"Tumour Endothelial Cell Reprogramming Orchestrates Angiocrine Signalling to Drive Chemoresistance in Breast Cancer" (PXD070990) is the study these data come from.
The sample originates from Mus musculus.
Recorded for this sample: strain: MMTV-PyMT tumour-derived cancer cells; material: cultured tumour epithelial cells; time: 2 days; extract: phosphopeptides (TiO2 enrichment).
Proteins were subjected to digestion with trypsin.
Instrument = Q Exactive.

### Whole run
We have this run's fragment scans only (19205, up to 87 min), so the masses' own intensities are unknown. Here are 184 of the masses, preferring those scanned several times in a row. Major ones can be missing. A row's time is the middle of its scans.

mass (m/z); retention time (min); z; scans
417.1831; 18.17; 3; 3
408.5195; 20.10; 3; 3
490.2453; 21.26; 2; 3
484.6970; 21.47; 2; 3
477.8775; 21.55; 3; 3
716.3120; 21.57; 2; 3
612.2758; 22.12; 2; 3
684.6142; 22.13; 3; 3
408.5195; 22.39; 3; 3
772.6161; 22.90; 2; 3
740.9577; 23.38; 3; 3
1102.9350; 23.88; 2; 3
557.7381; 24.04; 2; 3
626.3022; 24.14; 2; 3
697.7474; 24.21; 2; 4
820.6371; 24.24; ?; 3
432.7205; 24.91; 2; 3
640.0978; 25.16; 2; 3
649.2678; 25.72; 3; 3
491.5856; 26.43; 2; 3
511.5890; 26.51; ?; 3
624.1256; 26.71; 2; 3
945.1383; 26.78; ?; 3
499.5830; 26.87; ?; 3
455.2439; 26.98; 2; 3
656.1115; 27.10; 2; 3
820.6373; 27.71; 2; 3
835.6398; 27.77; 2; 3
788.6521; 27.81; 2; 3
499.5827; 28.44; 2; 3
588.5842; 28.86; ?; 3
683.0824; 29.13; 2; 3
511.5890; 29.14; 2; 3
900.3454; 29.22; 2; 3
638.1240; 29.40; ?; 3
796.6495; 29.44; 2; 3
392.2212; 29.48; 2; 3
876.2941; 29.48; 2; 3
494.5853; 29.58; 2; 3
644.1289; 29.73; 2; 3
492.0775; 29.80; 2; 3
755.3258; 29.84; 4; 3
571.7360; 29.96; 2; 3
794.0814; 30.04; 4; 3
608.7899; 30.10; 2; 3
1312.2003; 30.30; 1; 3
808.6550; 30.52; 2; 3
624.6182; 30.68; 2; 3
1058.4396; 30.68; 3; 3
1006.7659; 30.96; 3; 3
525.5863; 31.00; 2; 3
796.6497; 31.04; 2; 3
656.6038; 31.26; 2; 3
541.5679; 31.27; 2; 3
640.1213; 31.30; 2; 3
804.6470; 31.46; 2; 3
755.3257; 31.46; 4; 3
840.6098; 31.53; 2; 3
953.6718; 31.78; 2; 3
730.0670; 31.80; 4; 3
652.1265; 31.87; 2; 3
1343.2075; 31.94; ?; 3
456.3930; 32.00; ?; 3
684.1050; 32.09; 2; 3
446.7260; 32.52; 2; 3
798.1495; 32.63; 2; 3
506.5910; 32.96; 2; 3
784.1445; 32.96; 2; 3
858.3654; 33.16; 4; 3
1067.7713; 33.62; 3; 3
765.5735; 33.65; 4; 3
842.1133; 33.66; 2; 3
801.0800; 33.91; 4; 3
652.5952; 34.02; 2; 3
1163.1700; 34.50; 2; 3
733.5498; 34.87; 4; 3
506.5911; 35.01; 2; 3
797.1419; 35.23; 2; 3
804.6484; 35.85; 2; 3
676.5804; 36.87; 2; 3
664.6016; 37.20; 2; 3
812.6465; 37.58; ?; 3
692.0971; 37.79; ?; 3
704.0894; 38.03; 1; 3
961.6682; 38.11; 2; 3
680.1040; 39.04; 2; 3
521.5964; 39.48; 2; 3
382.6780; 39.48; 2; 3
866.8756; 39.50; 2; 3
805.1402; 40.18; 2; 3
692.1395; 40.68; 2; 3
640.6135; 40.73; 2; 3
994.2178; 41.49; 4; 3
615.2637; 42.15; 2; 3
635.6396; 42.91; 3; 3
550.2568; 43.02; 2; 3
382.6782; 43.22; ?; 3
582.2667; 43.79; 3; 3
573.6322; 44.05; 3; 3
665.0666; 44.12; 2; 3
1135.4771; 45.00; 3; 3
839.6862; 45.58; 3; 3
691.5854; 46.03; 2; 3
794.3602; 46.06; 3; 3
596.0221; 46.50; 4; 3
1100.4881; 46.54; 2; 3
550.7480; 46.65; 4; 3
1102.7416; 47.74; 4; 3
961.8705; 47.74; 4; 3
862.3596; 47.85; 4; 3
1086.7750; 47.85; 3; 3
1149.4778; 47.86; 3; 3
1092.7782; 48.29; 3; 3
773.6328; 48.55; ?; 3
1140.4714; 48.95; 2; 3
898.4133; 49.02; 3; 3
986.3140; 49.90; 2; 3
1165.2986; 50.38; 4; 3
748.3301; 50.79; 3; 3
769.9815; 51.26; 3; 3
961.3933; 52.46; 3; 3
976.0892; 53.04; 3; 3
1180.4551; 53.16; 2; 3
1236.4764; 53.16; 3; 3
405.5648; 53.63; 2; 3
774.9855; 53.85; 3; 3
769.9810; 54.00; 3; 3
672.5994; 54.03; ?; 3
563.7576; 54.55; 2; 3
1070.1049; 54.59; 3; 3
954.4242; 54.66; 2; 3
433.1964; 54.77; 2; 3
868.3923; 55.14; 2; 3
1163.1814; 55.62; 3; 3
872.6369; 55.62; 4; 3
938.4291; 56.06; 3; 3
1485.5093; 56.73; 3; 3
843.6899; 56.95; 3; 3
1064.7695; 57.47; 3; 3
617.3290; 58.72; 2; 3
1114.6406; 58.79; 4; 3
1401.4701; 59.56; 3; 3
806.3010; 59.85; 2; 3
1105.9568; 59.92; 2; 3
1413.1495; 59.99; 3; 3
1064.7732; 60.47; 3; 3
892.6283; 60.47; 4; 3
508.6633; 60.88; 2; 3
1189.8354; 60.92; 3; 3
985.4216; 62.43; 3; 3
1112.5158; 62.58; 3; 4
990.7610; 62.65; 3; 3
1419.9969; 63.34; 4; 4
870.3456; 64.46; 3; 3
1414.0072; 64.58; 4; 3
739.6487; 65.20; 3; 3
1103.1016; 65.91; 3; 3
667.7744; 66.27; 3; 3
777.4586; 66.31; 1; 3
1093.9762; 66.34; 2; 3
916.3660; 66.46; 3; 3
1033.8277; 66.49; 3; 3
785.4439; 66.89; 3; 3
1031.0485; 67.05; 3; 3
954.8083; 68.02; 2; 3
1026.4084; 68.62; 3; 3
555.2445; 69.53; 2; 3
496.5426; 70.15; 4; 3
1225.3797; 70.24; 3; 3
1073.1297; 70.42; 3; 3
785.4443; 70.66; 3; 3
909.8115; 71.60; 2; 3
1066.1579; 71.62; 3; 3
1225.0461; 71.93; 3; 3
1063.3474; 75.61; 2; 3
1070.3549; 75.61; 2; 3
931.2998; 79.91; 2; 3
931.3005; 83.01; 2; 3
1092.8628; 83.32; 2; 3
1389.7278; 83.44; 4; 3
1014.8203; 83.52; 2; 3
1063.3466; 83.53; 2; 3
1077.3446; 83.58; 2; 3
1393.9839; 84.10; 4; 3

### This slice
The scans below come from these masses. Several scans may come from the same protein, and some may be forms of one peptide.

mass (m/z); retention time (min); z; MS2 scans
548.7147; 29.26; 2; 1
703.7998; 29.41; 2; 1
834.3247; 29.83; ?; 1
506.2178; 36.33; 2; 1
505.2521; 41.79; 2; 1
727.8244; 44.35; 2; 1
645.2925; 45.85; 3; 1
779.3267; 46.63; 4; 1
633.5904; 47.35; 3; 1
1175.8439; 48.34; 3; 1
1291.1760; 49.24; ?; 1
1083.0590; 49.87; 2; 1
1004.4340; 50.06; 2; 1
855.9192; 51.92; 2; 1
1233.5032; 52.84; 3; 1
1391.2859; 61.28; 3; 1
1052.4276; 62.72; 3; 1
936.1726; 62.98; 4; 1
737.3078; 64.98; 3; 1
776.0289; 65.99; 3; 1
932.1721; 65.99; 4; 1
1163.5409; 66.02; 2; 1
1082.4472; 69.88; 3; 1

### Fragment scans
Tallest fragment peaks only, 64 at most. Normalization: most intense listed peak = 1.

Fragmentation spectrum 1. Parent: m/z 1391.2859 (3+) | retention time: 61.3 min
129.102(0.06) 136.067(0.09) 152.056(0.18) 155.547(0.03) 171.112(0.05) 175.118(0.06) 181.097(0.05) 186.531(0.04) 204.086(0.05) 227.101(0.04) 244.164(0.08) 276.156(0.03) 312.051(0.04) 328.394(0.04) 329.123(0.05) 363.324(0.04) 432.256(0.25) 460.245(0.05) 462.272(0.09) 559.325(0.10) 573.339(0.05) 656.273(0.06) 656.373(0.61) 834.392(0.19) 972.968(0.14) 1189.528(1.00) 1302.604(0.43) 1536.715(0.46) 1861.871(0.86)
Possible peptides:
* VAPPPPALT[+79.9663]PDSQTVDSSC[+57.0215]KT[+79.9663]PEVSFLPEEASEDTGVR isolated at M+1 (15%)
* VAPPPPALT[+79.9663]PDSQTVDS[+79.9663]SC[+57.0215]KTPEVSFLPEEASEDTGVR isolated at M+1 (10%)
* VAPPPPALT[+79.9663]PDSQTVDSS[+79.9663]C[+57.0215]KTPEVSFLPEEASEDTGVR isolated at M+1 (10%)
* VAPPPPALT[+79.9663]PDS[+79.9663]QTVDSSC[+57.0215]KTPEVSFLPEEASEDTGVR isolated at M+1 (10%)
Annotated peaks, assuming the first:
171.112: b2+
175.118: y1+
227.101: int(PE)
432.256: y4+
462.272: b5+
559.325: b6+
573.339: int(PPPPAL)
834.392: y8+
972.968: y18-H3PO4++
1189.528: y11+
1302.604: y12+
1536.715: y14+
1861.871: y17+

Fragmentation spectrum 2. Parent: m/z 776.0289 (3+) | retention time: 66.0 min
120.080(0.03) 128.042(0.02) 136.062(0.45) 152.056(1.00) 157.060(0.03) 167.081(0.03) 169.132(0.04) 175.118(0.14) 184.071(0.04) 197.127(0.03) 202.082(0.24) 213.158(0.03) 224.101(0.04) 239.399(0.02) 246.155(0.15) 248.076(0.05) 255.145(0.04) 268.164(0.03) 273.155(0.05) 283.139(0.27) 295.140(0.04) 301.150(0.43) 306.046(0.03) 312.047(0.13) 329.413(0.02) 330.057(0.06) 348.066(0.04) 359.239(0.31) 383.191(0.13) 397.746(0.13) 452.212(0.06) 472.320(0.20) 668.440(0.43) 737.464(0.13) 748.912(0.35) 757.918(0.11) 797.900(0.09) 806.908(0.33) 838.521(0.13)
Possible peptides:
* NSVLSDPGLDS[+79.9663]PQTS[+79.9663]PVILAR (90%)
Annotated peaks:
169.132: int(PV-CO)
175.118: y1+
184.071: b2-H2O+
197.127: int(PV)
202.082: b2+
213.158: int(VL)
246.155: y2+
268.164: int(PGL)
273.155: a3+
283.139: b3-H2O+
301.150: b3+
359.239: y3+
383.191: int(DPGL)
472.320: y4+
668.440: y6+
737.464: y7-H3PO4+
806.908: y15-H3PO4++
838.521: y8-H3PO4+

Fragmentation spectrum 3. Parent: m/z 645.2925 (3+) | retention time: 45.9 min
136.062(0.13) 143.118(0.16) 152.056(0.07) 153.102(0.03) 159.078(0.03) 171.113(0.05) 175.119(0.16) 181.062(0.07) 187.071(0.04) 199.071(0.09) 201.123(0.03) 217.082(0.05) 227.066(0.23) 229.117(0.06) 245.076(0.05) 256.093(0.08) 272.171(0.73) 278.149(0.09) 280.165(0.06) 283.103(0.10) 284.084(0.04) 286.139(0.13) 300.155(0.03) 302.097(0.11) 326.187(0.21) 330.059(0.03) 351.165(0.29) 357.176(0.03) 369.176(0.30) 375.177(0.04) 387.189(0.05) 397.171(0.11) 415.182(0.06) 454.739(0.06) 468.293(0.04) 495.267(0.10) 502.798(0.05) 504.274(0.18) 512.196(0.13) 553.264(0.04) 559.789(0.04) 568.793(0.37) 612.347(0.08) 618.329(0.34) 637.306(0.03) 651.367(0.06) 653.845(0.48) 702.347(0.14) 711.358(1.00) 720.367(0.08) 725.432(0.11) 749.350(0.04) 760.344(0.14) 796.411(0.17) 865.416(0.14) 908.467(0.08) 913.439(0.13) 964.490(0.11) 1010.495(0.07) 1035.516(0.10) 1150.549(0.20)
Possible peptides:
* EDGIDAVEVAADRPGS[+79.9663]PR (99%)
Annotated peaks:
143.118: int(GI-CO)
159.078: int(DA-CO)
171.113: int(GI)
175.119: y1+
187.071: int(DA)
201.123: int(ID-CO)
217.082: a2+
227.066: b2-H2O+
229.117: int(ID)
245.076: b2+
272.171: y2+
284.084: b3-H2O+
286.139: int(DGI)
300.155: int(IDA)
302.097: b3+
326.187: y6-H3PO4++
357.176: int(GIDA)
375.177: y6++
387.189: a4+
397.171: b4-H2O+
415.182: b4+
454.739: y9-H3PO4++
495.267: y5-H3PO4+
504.274: y10-H3PO4++
512.196: b5-H2O+
553.264: y10++
568.793: y11-H3PO4++
618.329: y12-H3PO4++
651.367: y6-H3PO4+
653.845: y13-H3PO4++
711.358: y14-H3PO4++
749.350: y6+
760.344: y14++
796.411: y16-H3PO4++
908.467: y9-H3PO4+

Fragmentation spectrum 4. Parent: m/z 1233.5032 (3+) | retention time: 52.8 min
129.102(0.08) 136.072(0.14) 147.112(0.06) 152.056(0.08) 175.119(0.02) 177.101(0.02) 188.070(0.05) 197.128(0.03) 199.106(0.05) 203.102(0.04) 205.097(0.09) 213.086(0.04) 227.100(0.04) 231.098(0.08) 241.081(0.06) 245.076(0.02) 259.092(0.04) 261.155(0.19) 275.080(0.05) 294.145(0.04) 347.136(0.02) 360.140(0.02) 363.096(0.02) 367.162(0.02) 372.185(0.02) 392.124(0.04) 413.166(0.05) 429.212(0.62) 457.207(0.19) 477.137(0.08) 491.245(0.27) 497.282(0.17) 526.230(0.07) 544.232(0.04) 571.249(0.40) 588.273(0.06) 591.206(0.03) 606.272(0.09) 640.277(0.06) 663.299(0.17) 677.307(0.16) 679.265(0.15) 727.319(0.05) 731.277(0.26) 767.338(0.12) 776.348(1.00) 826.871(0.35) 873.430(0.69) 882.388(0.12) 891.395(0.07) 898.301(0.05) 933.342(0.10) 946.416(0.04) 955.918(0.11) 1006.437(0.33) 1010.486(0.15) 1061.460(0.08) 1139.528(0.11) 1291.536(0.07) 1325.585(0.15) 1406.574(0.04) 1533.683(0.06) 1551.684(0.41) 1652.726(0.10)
Possible peptides:
* [-17.0265]-QIS[+79.9663]YNC[+57.0215]SDLDQSNVTEETPEGEEHPVADTENK (95%)
Annotated peaks:
129.102: y1-H2O+
147.112: y1+
197.128: a2+
199.106: int(TP)
203.102: int(TE-CO)
213.086: int(TE-H2O)
227.100: int(PE)
231.098: int(TE)
241.081: int(EE-H2O)
259.092: int(EE)
261.155: y2+
275.080: int(NC[+57.0215])
294.145: b3-H3PO4+
360.140: int(TEE)
363.096: int(C[+57.0215]SD)
372.185: y3-H2O+
392.124: b3+
413.166: int(PEGE)
457.207: b4-H3PO4+
477.137: int(NC[+57.0215]SD)
491.245: y4+
571.249: b5-H3PO4+
606.272: y5+
663.299: y12++
677.307: y6+
679.265: int(PEGEEH)
731.277: b6-H3PO4+
767.338: y14-H2O++
776.348: y14++
826.871: y15++
873.430: y8+
882.388: y16-H2O++
891.395: y16++
933.342: b8-H3PO4+
955.918: y17++
1006.437: y18++
1010.486: y9+
1139.528: y10+
1325.585: y12+
1533.683: y14-H2O+
1551.684: y14+
1652.726: y15+

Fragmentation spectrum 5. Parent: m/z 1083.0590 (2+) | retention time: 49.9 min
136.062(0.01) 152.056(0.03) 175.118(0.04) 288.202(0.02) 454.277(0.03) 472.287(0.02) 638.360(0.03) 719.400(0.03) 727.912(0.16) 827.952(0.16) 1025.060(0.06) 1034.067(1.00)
Possible peptides:
* AILDAEPGPRPALQPS[+79.9663]PSIR (85%)
Annotated peaks:
175.118: y1+
288.202: y2+
454.277: y4-H2O+
472.287: y4+
638.360: y6-H3PO4+
727.912: y14-H3PO4++
827.952: y16-H3PO4++
1034.067: precursor-H3PO4++

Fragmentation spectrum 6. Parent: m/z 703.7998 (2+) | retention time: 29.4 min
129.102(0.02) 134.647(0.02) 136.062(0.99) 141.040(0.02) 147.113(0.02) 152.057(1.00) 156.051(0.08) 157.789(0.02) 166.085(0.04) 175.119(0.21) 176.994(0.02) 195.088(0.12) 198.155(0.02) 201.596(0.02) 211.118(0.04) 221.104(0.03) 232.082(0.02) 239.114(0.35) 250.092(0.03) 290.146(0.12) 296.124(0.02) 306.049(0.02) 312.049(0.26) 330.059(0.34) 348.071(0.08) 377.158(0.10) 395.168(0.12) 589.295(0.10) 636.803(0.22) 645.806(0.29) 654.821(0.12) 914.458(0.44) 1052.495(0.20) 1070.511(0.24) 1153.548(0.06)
Possible peptides:
* HTSS[+79.9663]PEVVAEDR (80%)
* HTS[+79.9663]SPEVVAEDR (10%)
Annotated peaks, assuming the first:
175.119: y1+
211.118: a2+
221.104: b2-H2O+
239.114: b2+
290.146: y2+
395.168: b4-H3PO4+
589.295: y5+
914.458: y8+
1070.511: y10-H3PO4+

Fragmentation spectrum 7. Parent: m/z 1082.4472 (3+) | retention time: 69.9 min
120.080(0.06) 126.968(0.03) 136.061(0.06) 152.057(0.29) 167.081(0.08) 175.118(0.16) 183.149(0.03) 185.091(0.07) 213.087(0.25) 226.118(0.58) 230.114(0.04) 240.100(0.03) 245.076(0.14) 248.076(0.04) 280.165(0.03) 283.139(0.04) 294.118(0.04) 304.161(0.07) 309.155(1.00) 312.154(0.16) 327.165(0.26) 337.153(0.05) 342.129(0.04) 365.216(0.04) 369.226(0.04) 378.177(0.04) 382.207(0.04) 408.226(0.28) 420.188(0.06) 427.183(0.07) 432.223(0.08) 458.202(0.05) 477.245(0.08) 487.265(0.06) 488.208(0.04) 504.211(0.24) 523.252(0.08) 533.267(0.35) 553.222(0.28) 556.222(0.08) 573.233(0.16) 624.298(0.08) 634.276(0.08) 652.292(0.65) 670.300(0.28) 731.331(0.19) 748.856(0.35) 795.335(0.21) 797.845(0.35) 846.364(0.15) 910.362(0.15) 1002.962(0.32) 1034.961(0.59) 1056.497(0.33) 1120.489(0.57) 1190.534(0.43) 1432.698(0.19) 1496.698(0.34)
Possible peptides:
* DEPQTVPDVPS[+79.9663]FGDSPPLS[+79.9663]PIDM[+15.9949]DTQER (45%)
* DEPQTVPDVPSFGDS[+79.9663]PPLS[+79.9663]PIDM[+15.9949]DTQER (35%)
* DEPQT[+79.9663]VPDVPSFGDSPPLS[+79.9663]PIDM[+15.9949]DTQER (5%)
Annotated peaks, assuming the first:
120.080: F immonium
175.118: y1+
245.076: b2+
304.161: y2+
309.155: int(PQT-H2O)
312.154: int(VPD)
327.165: int(PQT)
342.129: b3+
432.223: y3+
533.267: y4+
553.222: b5-H2O+
652.292: b6-H2O+
670.300: b6+
731.331: y6-CH4SO+
748.856: y13-H3PO4++
795.335: y6+
797.845: y13++
910.362: y7+
1056.497: y9-CH4SO+
1120.489: y9+
1496.698: y13-H3PO4+

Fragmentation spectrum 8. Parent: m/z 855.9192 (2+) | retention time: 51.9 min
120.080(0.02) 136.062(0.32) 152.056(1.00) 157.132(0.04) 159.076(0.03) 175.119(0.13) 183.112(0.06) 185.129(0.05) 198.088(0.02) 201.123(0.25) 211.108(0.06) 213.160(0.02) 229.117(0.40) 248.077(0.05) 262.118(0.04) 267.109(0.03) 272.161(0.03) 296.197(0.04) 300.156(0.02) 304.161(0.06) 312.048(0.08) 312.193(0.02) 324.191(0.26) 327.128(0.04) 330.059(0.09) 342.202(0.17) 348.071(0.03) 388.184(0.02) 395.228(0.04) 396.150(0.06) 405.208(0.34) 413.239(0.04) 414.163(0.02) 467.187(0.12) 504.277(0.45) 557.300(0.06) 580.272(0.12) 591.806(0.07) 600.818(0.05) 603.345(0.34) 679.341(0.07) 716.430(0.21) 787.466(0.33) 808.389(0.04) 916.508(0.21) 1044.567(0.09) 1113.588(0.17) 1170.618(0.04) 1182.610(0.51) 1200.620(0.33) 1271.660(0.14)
Possible peptides:
* EVLASS[+79.9663]QEALVVTER (95%)
Annotated peaks:
157.132: int(LA-CO)
159.076: int(AS)
175.119: y1+
185.129: int(LA)
201.123: a2+
211.108: b2-H2O+
213.160: int(VL)
229.117: b2+
272.161: int(LAS)
304.161: y2+
324.191: b3-H2O+
342.202: b3+
388.184: y3-NH3+
395.228: b4-H2O+
405.208: y3+
413.239: b4+
504.277: y4+
557.300: y10-H3PO4++
600.818: y11-H3PO4++
603.345: y5+
716.430: y6+
787.466: y7+
916.508: y8+
1044.567: y9+
1113.588: y10-H3PO4+
1200.620: y11-H3PO4+
1271.660: y12-H3PO4+

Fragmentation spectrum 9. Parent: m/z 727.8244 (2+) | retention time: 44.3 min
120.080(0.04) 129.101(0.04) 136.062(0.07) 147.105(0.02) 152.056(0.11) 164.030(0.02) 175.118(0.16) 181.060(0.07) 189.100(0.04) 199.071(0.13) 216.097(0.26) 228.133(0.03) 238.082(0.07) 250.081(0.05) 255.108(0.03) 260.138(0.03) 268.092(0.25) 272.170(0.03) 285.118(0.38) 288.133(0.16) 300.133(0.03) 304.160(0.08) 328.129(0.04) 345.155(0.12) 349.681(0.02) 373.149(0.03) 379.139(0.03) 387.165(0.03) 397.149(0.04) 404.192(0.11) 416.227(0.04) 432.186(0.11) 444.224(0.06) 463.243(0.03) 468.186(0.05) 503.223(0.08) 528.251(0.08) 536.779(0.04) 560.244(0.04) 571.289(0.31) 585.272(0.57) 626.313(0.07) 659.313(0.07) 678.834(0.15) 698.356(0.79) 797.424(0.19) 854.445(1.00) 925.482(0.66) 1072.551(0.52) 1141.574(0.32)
Possible peptides:
* SQS[+79.9663]FAGVLGSHER (99%)
Annotated peaks:
120.080: F immonium
175.118: y1+
199.071: b2-NH3+
216.097: b2+
228.133: int(AGV)
285.118: b3-H3PO4+
304.160: y2+
349.681: y6++
432.186: b4-H3PO4+
463.243: y9++
503.223: b5-H3PO4+
528.251: y4+
536.779: y10++
560.244: b6-H3PO4+
571.289: y11-H3PO4++
585.272: y5+
659.313: b7-H3PO4+
678.834: precursor-H3PO4++
698.356: y6+
797.424: y7+
854.445: y8+
925.482: y9+
1072.551: y10+
1141.574: y11-H3PO4+

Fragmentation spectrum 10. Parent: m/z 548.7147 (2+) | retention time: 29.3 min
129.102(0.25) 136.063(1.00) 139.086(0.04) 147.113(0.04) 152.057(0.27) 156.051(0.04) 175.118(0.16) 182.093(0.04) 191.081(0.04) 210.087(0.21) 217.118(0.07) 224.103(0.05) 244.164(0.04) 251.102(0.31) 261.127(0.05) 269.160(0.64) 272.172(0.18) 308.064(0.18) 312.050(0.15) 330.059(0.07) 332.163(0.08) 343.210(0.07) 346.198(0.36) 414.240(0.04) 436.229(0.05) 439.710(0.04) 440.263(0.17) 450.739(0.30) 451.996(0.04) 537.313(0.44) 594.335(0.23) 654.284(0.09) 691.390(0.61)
Possible peptides:
* S[+79.9663]AS[+79.9663]PGPPPAR (99%)
Annotated peaks:
175.118: y1+
269.160: y5++
308.064: b3-H3PO4+
343.210: y3+
346.198: y7++
440.263: y4+
537.313: y5+
594.335: y6+
691.390: y7+

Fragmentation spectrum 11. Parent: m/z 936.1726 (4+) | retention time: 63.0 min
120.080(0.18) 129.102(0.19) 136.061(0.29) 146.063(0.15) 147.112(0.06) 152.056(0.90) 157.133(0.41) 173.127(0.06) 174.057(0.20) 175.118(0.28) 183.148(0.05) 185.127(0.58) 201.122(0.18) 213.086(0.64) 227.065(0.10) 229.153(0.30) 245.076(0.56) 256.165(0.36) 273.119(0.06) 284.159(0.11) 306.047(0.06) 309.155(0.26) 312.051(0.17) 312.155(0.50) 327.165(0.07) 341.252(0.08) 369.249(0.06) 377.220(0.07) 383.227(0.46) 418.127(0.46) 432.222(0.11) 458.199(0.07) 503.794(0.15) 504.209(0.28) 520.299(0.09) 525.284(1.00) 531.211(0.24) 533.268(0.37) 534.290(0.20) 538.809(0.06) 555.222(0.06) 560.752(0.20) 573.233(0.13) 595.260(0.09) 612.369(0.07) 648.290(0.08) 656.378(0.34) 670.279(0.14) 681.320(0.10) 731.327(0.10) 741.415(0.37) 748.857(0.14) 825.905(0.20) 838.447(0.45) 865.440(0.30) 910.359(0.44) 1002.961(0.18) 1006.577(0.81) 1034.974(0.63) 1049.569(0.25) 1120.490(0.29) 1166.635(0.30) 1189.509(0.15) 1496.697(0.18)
Possible peptides:
* LAALKDEPQTVPDVPSFGDS[+79.9663]PPLS[+79.9663]PIDM[+15.9949]DTQER (70%)
* LAALKDEPQTVPDVPS[+79.9663]FGDSPPLS[+79.9663]PIDM[+15.9949]DTQER (20%)
Annotated peaks, assuming the first:
120.080: F immonium
157.133: a2+
175.118: y1+
185.127: b2+
256.165: b3+
284.159: int(VPS)
309.155: int(PQT-H2O)
312.155: int(VPD)
327.165: int(PQT)
341.252: a4+
369.249: b4+
432.222: y3+
504.209: int(PSFGD)
525.284: b10-H2O++
533.268: y4+
534.290: b10++
560.752: y9++
595.260: y10-H3PO4++
612.369: b6+
648.290: y5+
731.327: y6-CH4SO+
741.415: b7+
748.857: y13-H3PO4++
910.359: y7+
1049.569: b10-H2O+
1120.490: y9+
1166.635: b11+
1189.509: y10-H3PO4+
1496.697: y13-H3PO4+

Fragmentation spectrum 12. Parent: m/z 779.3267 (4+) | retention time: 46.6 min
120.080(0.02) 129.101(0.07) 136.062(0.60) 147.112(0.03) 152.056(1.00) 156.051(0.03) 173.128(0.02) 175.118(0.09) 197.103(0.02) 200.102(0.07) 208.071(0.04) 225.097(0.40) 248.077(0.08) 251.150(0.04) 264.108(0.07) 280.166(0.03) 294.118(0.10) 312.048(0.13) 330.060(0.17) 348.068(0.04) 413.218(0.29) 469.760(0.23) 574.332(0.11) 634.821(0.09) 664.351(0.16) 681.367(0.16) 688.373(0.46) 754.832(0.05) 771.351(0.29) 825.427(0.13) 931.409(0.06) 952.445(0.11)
Possible peptides:
* SHS[+79.9663]ANDSEEFFREDDSGADLHNATNLR (70%)
* SHSANDS[+79.9663]EEFFREDDSGADLHNATNLR (15%)
Annotated peaks, assuming the first:
120.080: F immonium
175.118: y1+
197.103: a2+
225.097: b2+
294.118: b3-H3PO4+
413.218: y7++
469.760: y8++
574.332: y5+
634.821: y12++
688.373: y6+
754.832: precursor-H3PO4++++
825.427: y7+

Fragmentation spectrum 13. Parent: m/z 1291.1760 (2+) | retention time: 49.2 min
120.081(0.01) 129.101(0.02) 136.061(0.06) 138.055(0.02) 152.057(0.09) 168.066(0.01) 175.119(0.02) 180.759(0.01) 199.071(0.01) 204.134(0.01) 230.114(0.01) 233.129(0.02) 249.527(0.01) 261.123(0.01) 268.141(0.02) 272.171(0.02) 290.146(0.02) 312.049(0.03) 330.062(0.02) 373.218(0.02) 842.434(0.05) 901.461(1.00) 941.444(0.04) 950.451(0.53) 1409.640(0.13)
Possible peptides:
* NVLKAIEQADLLQEDAKEAETPR (50%)
Annotated peaks:
175.119: y1+
272.171: y2+
373.218: y3+
901.461: y8+

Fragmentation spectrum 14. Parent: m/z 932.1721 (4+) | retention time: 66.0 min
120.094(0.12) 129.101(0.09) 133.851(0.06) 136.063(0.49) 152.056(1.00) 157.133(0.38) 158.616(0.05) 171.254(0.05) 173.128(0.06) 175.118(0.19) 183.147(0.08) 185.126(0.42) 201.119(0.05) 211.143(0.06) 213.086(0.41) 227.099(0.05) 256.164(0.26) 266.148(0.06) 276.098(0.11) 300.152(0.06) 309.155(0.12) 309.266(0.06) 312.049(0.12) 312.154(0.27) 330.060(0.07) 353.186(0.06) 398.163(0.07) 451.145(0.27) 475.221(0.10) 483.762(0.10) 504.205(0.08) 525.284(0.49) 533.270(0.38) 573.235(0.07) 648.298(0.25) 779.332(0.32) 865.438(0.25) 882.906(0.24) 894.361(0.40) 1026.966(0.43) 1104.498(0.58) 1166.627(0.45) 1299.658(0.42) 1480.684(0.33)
Possible peptides:
* LAALKDEPQTVPDVPSFGDS[+79.9663]PPLS[+79.9663]PIDMDTQER (55%)
* LAALKDEPQTVPDVPS[+79.9663]FGDSPPLS[+79.9663]PIDMDTQER (15%)
* LAALKDEPQT[+79.9663]VPDVPSFGDSPPLS[+79.9663]PIDMDTQER (10%)
* LAALKDEPQTVPDVPS[+79.9663]FGDS[+79.9663]PPLSPIDMDTQER (5%)
Annotated peaks, assuming the first:
157.133: a2+
175.118: y1+
183.147: int(PL-CO)
185.126: b2+
211.143: int(PL)
213.086: int(PD)
256.164: b3+
312.154: int(VPD)
483.762: b9++
504.205: int(PSFGD)
525.284: b10-H2O++
533.270: y4+
648.298: y5+
779.332: y6+
894.361: y7+
1104.498: y9+
1166.627: b11+
1480.684: y13-H3PO4+

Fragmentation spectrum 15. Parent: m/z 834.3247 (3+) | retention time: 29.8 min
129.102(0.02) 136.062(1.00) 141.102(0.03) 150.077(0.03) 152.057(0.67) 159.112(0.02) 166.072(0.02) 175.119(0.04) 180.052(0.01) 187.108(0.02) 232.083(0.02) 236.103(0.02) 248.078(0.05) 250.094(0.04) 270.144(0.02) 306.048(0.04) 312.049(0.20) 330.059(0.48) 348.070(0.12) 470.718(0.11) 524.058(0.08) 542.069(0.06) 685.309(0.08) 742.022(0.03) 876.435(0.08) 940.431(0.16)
Possible peptides:
* VSTGDTSPC[+57.0215]GTEDSS[+79.9663]PASPM[+15.9949]HER (30%)
* VSTGDTS[+79.9663]PC[+57.0215]GTEDSSPASPM[+15.9949]HER (20%)
* VSTGDTSPC[+57.0215]GTEDS[+79.9663]SPASPM[+15.9949]HER (5%)
Annotated peaks, assuming the first:
159.112: a2+
175.119: y1+
187.108: b2+
270.144: b3-H2O+
470.718: y8++
685.309: y5+
876.435: y8-CH4SO+
940.431: y8+

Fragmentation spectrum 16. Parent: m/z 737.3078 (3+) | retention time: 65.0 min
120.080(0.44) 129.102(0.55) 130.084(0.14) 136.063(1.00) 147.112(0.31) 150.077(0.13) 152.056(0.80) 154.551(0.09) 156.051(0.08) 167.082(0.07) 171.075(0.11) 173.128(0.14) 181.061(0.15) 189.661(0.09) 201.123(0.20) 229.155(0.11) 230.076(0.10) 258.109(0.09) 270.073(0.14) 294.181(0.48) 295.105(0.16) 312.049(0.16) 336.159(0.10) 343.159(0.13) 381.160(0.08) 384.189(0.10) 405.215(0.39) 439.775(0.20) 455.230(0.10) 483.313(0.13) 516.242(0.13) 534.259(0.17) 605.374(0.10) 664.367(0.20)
Possible peptides: no reliable match

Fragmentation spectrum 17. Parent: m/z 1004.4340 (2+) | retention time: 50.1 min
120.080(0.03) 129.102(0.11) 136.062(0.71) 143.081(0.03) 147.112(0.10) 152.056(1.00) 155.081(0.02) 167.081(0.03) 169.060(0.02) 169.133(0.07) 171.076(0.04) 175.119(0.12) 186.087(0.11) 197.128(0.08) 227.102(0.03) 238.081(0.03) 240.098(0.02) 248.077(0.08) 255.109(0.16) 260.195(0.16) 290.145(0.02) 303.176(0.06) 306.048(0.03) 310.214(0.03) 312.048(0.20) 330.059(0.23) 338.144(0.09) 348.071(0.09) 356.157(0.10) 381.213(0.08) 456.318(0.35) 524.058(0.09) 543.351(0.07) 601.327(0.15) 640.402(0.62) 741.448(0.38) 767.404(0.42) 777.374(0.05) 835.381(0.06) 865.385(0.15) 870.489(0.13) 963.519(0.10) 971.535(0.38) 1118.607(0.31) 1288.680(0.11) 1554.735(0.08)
Possible peptides:
* ANS[+79.9663]TSDSM[+15.9949]FTETPSPVLK (75%)
* ANST[+79.9663]SDSM[+15.9949]FTETPSPVLK (10%)
* ANSTSDS[+79.9663]M[+15.9949]FTETPSPVLK (5%)
Annotated peaks, assuming the first:
120.080: F immonium
129.102: y1-H2O+
147.112: y1+
169.060: b2-NH3+
169.133: int(PV-CO)
186.087: b2+
197.128: int(PV)
255.109: b3-H3PO4+
260.195: y2+
310.214: int(PVL)
356.157: b4-H3PO4+
381.213: int(PSPV)
456.318: y4+
543.351: y5+
640.402: y6+
741.448: y7+
870.489: y8+
971.535: y9+
1118.607: y10+
1288.680: y12-CH4SO+
1554.735: y14+

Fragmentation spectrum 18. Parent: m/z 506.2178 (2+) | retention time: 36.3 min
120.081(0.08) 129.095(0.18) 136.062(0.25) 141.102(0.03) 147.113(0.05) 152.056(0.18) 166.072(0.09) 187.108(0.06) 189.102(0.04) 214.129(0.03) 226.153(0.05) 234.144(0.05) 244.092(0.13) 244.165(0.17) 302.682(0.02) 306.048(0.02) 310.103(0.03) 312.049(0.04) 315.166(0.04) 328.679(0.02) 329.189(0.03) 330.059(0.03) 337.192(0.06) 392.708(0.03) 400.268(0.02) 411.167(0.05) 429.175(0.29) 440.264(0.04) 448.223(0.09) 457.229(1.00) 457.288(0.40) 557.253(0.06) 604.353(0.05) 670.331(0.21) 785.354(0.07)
Possible peptides:
* [-17.0265]-QES[+79.9663]FGRPK (99%)
Annotated peaks:
120.081: F immonium
147.113: y1+
214.129: int(GR)
226.153: y2-H2O+
244.165: y2+
302.682: y5++
310.103: b3-H3PO4+
337.192: y6-H3PO4++
400.268: y3+
440.264: y4-NH3+
457.229: precursor-H3PO4++
457.288: y4+
604.353: y5+

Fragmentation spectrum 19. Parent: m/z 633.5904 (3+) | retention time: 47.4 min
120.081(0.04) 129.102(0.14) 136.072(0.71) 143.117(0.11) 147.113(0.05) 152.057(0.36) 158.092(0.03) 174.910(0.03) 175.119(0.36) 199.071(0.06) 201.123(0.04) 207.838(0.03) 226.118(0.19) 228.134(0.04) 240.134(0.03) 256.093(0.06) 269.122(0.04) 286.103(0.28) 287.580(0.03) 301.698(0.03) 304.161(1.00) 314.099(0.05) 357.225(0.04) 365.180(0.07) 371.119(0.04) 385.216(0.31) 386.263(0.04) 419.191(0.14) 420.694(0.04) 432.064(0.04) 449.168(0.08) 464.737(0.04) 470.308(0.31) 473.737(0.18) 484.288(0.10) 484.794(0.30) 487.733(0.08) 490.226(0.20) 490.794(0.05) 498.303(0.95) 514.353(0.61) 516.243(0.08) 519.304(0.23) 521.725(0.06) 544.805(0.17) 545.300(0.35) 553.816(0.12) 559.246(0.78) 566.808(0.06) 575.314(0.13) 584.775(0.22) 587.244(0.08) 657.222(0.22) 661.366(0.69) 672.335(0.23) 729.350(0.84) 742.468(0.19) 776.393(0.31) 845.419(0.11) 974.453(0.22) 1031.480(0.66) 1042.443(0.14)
Possible peptides:
* REVLYDS[+79.9663]EGLS[+79.9663]ADER (99%)
Annotated peaks:
158.092: y1-NH3+
175.119: y1+
269.122: b2-NH3+
304.161: y2+
357.225: a3+
365.180: y7-H3PO4++
385.216: b3+
419.191: y3+
470.308: a4+
487.733: b8-H3PO4++
490.226: y4+
498.303: b4+
516.243: b9-H3PO4++
559.246: y5-H3PO4+
657.222: y5+
661.366: b5+
672.335: y6-H3PO4+
729.350: y7-H3PO4+
776.393: b6+
845.419: b7-H3PO4+
974.453: b8-H3PO4+
1031.480: b9-H3PO4+

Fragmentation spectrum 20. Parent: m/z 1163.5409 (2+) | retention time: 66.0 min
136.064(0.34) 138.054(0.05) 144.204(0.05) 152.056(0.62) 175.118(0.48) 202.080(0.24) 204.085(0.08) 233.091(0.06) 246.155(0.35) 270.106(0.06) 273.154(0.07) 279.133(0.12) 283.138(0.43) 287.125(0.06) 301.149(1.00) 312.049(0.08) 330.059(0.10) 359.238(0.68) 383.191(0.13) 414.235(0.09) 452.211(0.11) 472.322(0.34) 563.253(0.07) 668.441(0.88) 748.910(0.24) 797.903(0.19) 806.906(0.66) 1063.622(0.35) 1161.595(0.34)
Same neutral mass as scan 2, in a different charge state and at about the same time. Recurring here: that scan's b2+, b3+, y1+, y2+, y3+, y4+ and y6+.
Possible peptides:
* NSVLSDPGLDS[+79.9663]PQTS[+79.9663]PVILAR (90%)
* NSVLSDPGLDS[+79.9663]PQT[+79.9663]SPVILAR (5%)
Annotated peaks, assuming the first:
175.118: y1+
202.080: b2+
246.155: y2+
270.106: int(DPG)
273.154: a3+
283.138: b3-H2O+
301.149: b3+
359.238: y3+
383.191: int(DPGL)
414.235: b4+
472.322: y4+
668.441: y6+
806.906: y15-H3PO4++
1063.622: y10-H3PO4+
1161.595: y10+

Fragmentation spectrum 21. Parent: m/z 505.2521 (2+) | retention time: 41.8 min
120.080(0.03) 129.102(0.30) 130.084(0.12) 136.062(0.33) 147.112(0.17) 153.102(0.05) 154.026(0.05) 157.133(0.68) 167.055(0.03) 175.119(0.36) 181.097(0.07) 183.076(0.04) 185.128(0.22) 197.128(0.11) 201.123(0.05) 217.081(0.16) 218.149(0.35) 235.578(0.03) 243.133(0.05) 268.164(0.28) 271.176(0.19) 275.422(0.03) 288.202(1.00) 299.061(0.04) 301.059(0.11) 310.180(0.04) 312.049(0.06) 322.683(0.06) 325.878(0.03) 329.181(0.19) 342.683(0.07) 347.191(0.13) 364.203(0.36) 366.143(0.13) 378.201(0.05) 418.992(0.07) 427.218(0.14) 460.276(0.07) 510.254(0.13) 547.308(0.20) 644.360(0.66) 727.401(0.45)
Possible peptides:
* ALT[+79.9663]PSIEAK (99%)
Annotated peaks:
129.102: y1-H2O+
130.084: y1-NH3+
147.112: y1+
157.133: a2+
185.128: b2+
201.123: y2-NH3+
218.149: y2+
243.133: int(IE)
268.164: b3-H3PO4+
322.683: y6++
329.181: y3-H2O+
347.191: y3+
364.203: y7-H3PO4++
366.143: b3+
427.218: int(PSIE)
460.276: y4+
547.308: y5+
644.360: y6+
727.401: y7-H3PO4+

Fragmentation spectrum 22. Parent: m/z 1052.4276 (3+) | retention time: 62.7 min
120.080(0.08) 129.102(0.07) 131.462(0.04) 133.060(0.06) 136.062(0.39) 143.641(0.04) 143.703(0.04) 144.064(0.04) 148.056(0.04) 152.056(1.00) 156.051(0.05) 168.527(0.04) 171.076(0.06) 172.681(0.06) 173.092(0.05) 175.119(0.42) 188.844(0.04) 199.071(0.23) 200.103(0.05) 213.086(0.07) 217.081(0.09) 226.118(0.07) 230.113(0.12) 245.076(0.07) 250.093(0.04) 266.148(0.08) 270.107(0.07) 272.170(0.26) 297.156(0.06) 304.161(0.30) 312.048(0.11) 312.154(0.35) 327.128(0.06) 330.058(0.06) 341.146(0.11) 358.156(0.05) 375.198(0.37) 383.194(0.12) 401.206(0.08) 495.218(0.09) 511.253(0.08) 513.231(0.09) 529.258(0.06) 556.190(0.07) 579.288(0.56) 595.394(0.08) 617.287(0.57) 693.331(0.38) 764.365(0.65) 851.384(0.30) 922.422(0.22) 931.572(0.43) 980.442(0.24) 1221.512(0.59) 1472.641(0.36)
Possible peptides:
* ESLAQGPDAATADELSS[+79.9663]LGS[+79.9663]DSEANGFAER (50%)
* ESLAQGPDAATADELS[+79.9663]SLGS[+79.9663]DSEANGFAER (30%)
* ESLAQGPDAAT[+79.9663]ADELSSLGS[+79.9663]DSEANGFAER (5%)
Annotated peaks, assuming the first:
120.080: F immonium
173.092: int(AT)
175.119: y1+
199.071: b2-H2O+
200.103: int(AQ)
213.086: int(PD)
217.081: b2+
245.076: int(DE)
270.107: int(GPD)
304.161: y2+
312.154: b3-H2O+
341.146: int(GPDA)
375.198: y3+
383.194: b4-H2O+
401.206: b4+
511.253: b5-H2O+
529.258: b5+
579.288: y5+
693.331: y6+
764.365: y7+
851.384: b9-H2O+
922.422: b10-H2O+
980.442: y9+
1221.512: y12-H3PO4+

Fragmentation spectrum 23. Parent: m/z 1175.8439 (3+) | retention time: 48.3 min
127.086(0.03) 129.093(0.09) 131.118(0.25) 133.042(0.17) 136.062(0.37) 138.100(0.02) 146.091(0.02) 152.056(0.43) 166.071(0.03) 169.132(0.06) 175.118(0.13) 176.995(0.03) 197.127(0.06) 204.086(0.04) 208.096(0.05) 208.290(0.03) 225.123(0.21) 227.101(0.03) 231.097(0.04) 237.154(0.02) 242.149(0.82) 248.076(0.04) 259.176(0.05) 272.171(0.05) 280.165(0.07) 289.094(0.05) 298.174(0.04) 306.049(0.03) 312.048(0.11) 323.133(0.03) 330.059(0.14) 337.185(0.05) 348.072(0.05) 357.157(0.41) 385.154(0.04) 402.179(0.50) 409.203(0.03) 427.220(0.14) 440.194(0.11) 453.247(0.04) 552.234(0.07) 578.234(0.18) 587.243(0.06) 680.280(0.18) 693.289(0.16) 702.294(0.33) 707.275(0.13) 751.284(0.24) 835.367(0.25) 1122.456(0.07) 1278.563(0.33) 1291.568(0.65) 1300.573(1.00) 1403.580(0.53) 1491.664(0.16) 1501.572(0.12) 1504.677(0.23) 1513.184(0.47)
Possible peptides:
* LQC[+57.0215]PVTEPGQGILENTGTEPGETS[+79.9663]DKEC[+57.0215]NER (50%)
* LQC[+57.0215]PVTEPGQGILENTGTEPGET[+79.9663]SDKEC[+57.0215]NER (40%)
Annotated peaks, assuming the first:
133.042: C(cam) immonium
169.132: int(PV-CO)
175.118: y1+
197.127: int(PV)
225.123: b2-NH3+
227.101: int(EP)
231.097: int(TE)
242.149: b2+
280.165: int(PVT-H2O)
289.094: int(QC[+57.0215])
298.174: int(PVT)
357.157: int(C[+57.0215]PV)
385.154: b3-NH3+
402.179: b3+
427.220: int(PVTE)
453.247: int(PGQGI)
578.234: y4+
702.294: y12-H3PO4++
707.275: y5+
751.284: y12++
835.367: y6+
1300.573: y24-H3PO4++
1403.580: y12-H3PO4+
1501.572: y12+

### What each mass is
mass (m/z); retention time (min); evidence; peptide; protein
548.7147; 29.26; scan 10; S[+79.9663]AS[+79.9663]PGPPPAR; Scaf1
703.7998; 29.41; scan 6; HTSS[+79.9663]PEVVAEDR (site uncertain); Ripor1
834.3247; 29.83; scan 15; VSTGDTSPC[+57.0215]GTEDSS[+79.9663]PASPM[+15.9949]HER (only a guess); Uncharacterized protein KIAA0930 homolog (Q3UE31), if the peptide is right
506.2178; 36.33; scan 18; [-17.0265]-QES[+79.9663]FGRPK; Cdc42ep3
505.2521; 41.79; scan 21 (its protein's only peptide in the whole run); ALT[+79.9663]PSIEAK; Atxn2 (rests on one peptide)
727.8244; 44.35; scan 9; SQS[+79.9663]FAGVLGSHER; Ripor1
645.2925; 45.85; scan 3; EDGIDAVEVAADRPGS[+79.9663]PR; Sde2
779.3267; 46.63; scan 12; SHS[+79.9663]ANDSEEFFREDDSGADLHNATNLR (site uncertain); Uncharacterized protein KIAA0930 homolog (Q3UE31)
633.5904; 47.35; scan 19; REVLYDS[+79.9663]EGLS[+79.9663]ADER; Scaf1
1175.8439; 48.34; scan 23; LQC[+57.0215]PVTEPGQGILENTGTEPGETS[+79.9663]DKEC[+57.0215]NER (site uncertain); Sde2
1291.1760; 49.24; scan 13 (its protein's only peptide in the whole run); NVLKAIEQADLLQEDAKEAETPR (uncertain); Ap1s2, if the peptide is right (rests on one peptide)
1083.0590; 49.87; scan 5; AILDAEPGPRPALQPS[+79.9663]PSIR; Tbc1d10a
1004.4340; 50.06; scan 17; ANS[+79.9663]TSDSM[+15.9949]FTETPSPVLK (site uncertain); Cdc42ep3
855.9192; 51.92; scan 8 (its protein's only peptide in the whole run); EVLASS[+79.9663]QEALVVTER; Grem2 (rests on one peptide)
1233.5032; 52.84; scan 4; [-17.0265]-QIS[+79.9663]YNC[+57.0215]SDLDQSNVTEETPEGEEHPVADTENK; Serbp1
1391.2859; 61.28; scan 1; VAPPPPALT[+79.9663]PDSQTVDSSC[+57.0215]KT[+79.9663]PEVSFLPEEASEDTGVR isolated at M+1 (only a guess); Scaf1, if the peptide is right
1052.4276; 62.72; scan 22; ESLAQGPDAATADELSS[+79.9663]LGS[+79.9663]DSEANGFAER (site uncertain); Tbc1d10a
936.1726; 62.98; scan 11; LAALKDEPQTVPDVPSFGDS[+79.9663]PPLS[+79.9663]PIDM[+15.9949]DTQER (site uncertain); Jund
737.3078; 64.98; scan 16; not assigned; -
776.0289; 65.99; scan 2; NSVLSDPGLDS[+79.9663]PQTS[+79.9663]PVILAR; Arhgef11
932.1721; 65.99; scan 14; LAALKDEPQTVPDVPSFGDS[+79.9663]PPLS[+79.9663]PIDMDTQER (site uncertain); Jund
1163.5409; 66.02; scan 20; NSVLSDPGLDS[+79.9663]PQTS[+79.9663]PVILAR (site uncertain); Arhgef11
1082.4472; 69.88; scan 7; DEPQTVPDVPS[+79.9663]FGDSPPLS[+79.9663]PIDM[+15.9949]DTQER (site uncertain); Jund

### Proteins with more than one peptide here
- Scans 3 and 23: 2 peptides of Splicing regulator SDE2 (Sde2, Q8K1J5). These scans cover residues 254-271 and 285-315 of its 448 residues.
- Scans 5 and 22: 2 peptides of TBC1 domain family member 10A (Tbc1d10a, P58802). These scans cover residues 24-53 and 392-411 of its 500 residues.
- Scans 6 and 9: 2 peptides of Rho family-interacting cell polarization regulator 1 (Ripor1, Q68FE6). These scans cover residues 20-32 and 872-883 of its 1223 residues.
- Scans 7, 11 and 14: 2 peptides of Transcription factor JunD (Jund, P15066). These scans cover residues 230-262 of its 341 residues.
- Scans 10 and 19: 2 peptides of Splicing factor, arginine/serine-rich 19 (Scaf1, Q5U4C3). These scans cover residues 491-500 and 685-699 of its 1256 residues. Scan 1 may belong here too.
- Scans 17 and 18: 2 peptides of Cdc42 effector protein 3 (Cdc42ep3, Q9CQC5). These scans cover residues 87-104 and 132-139 of its 254 residues.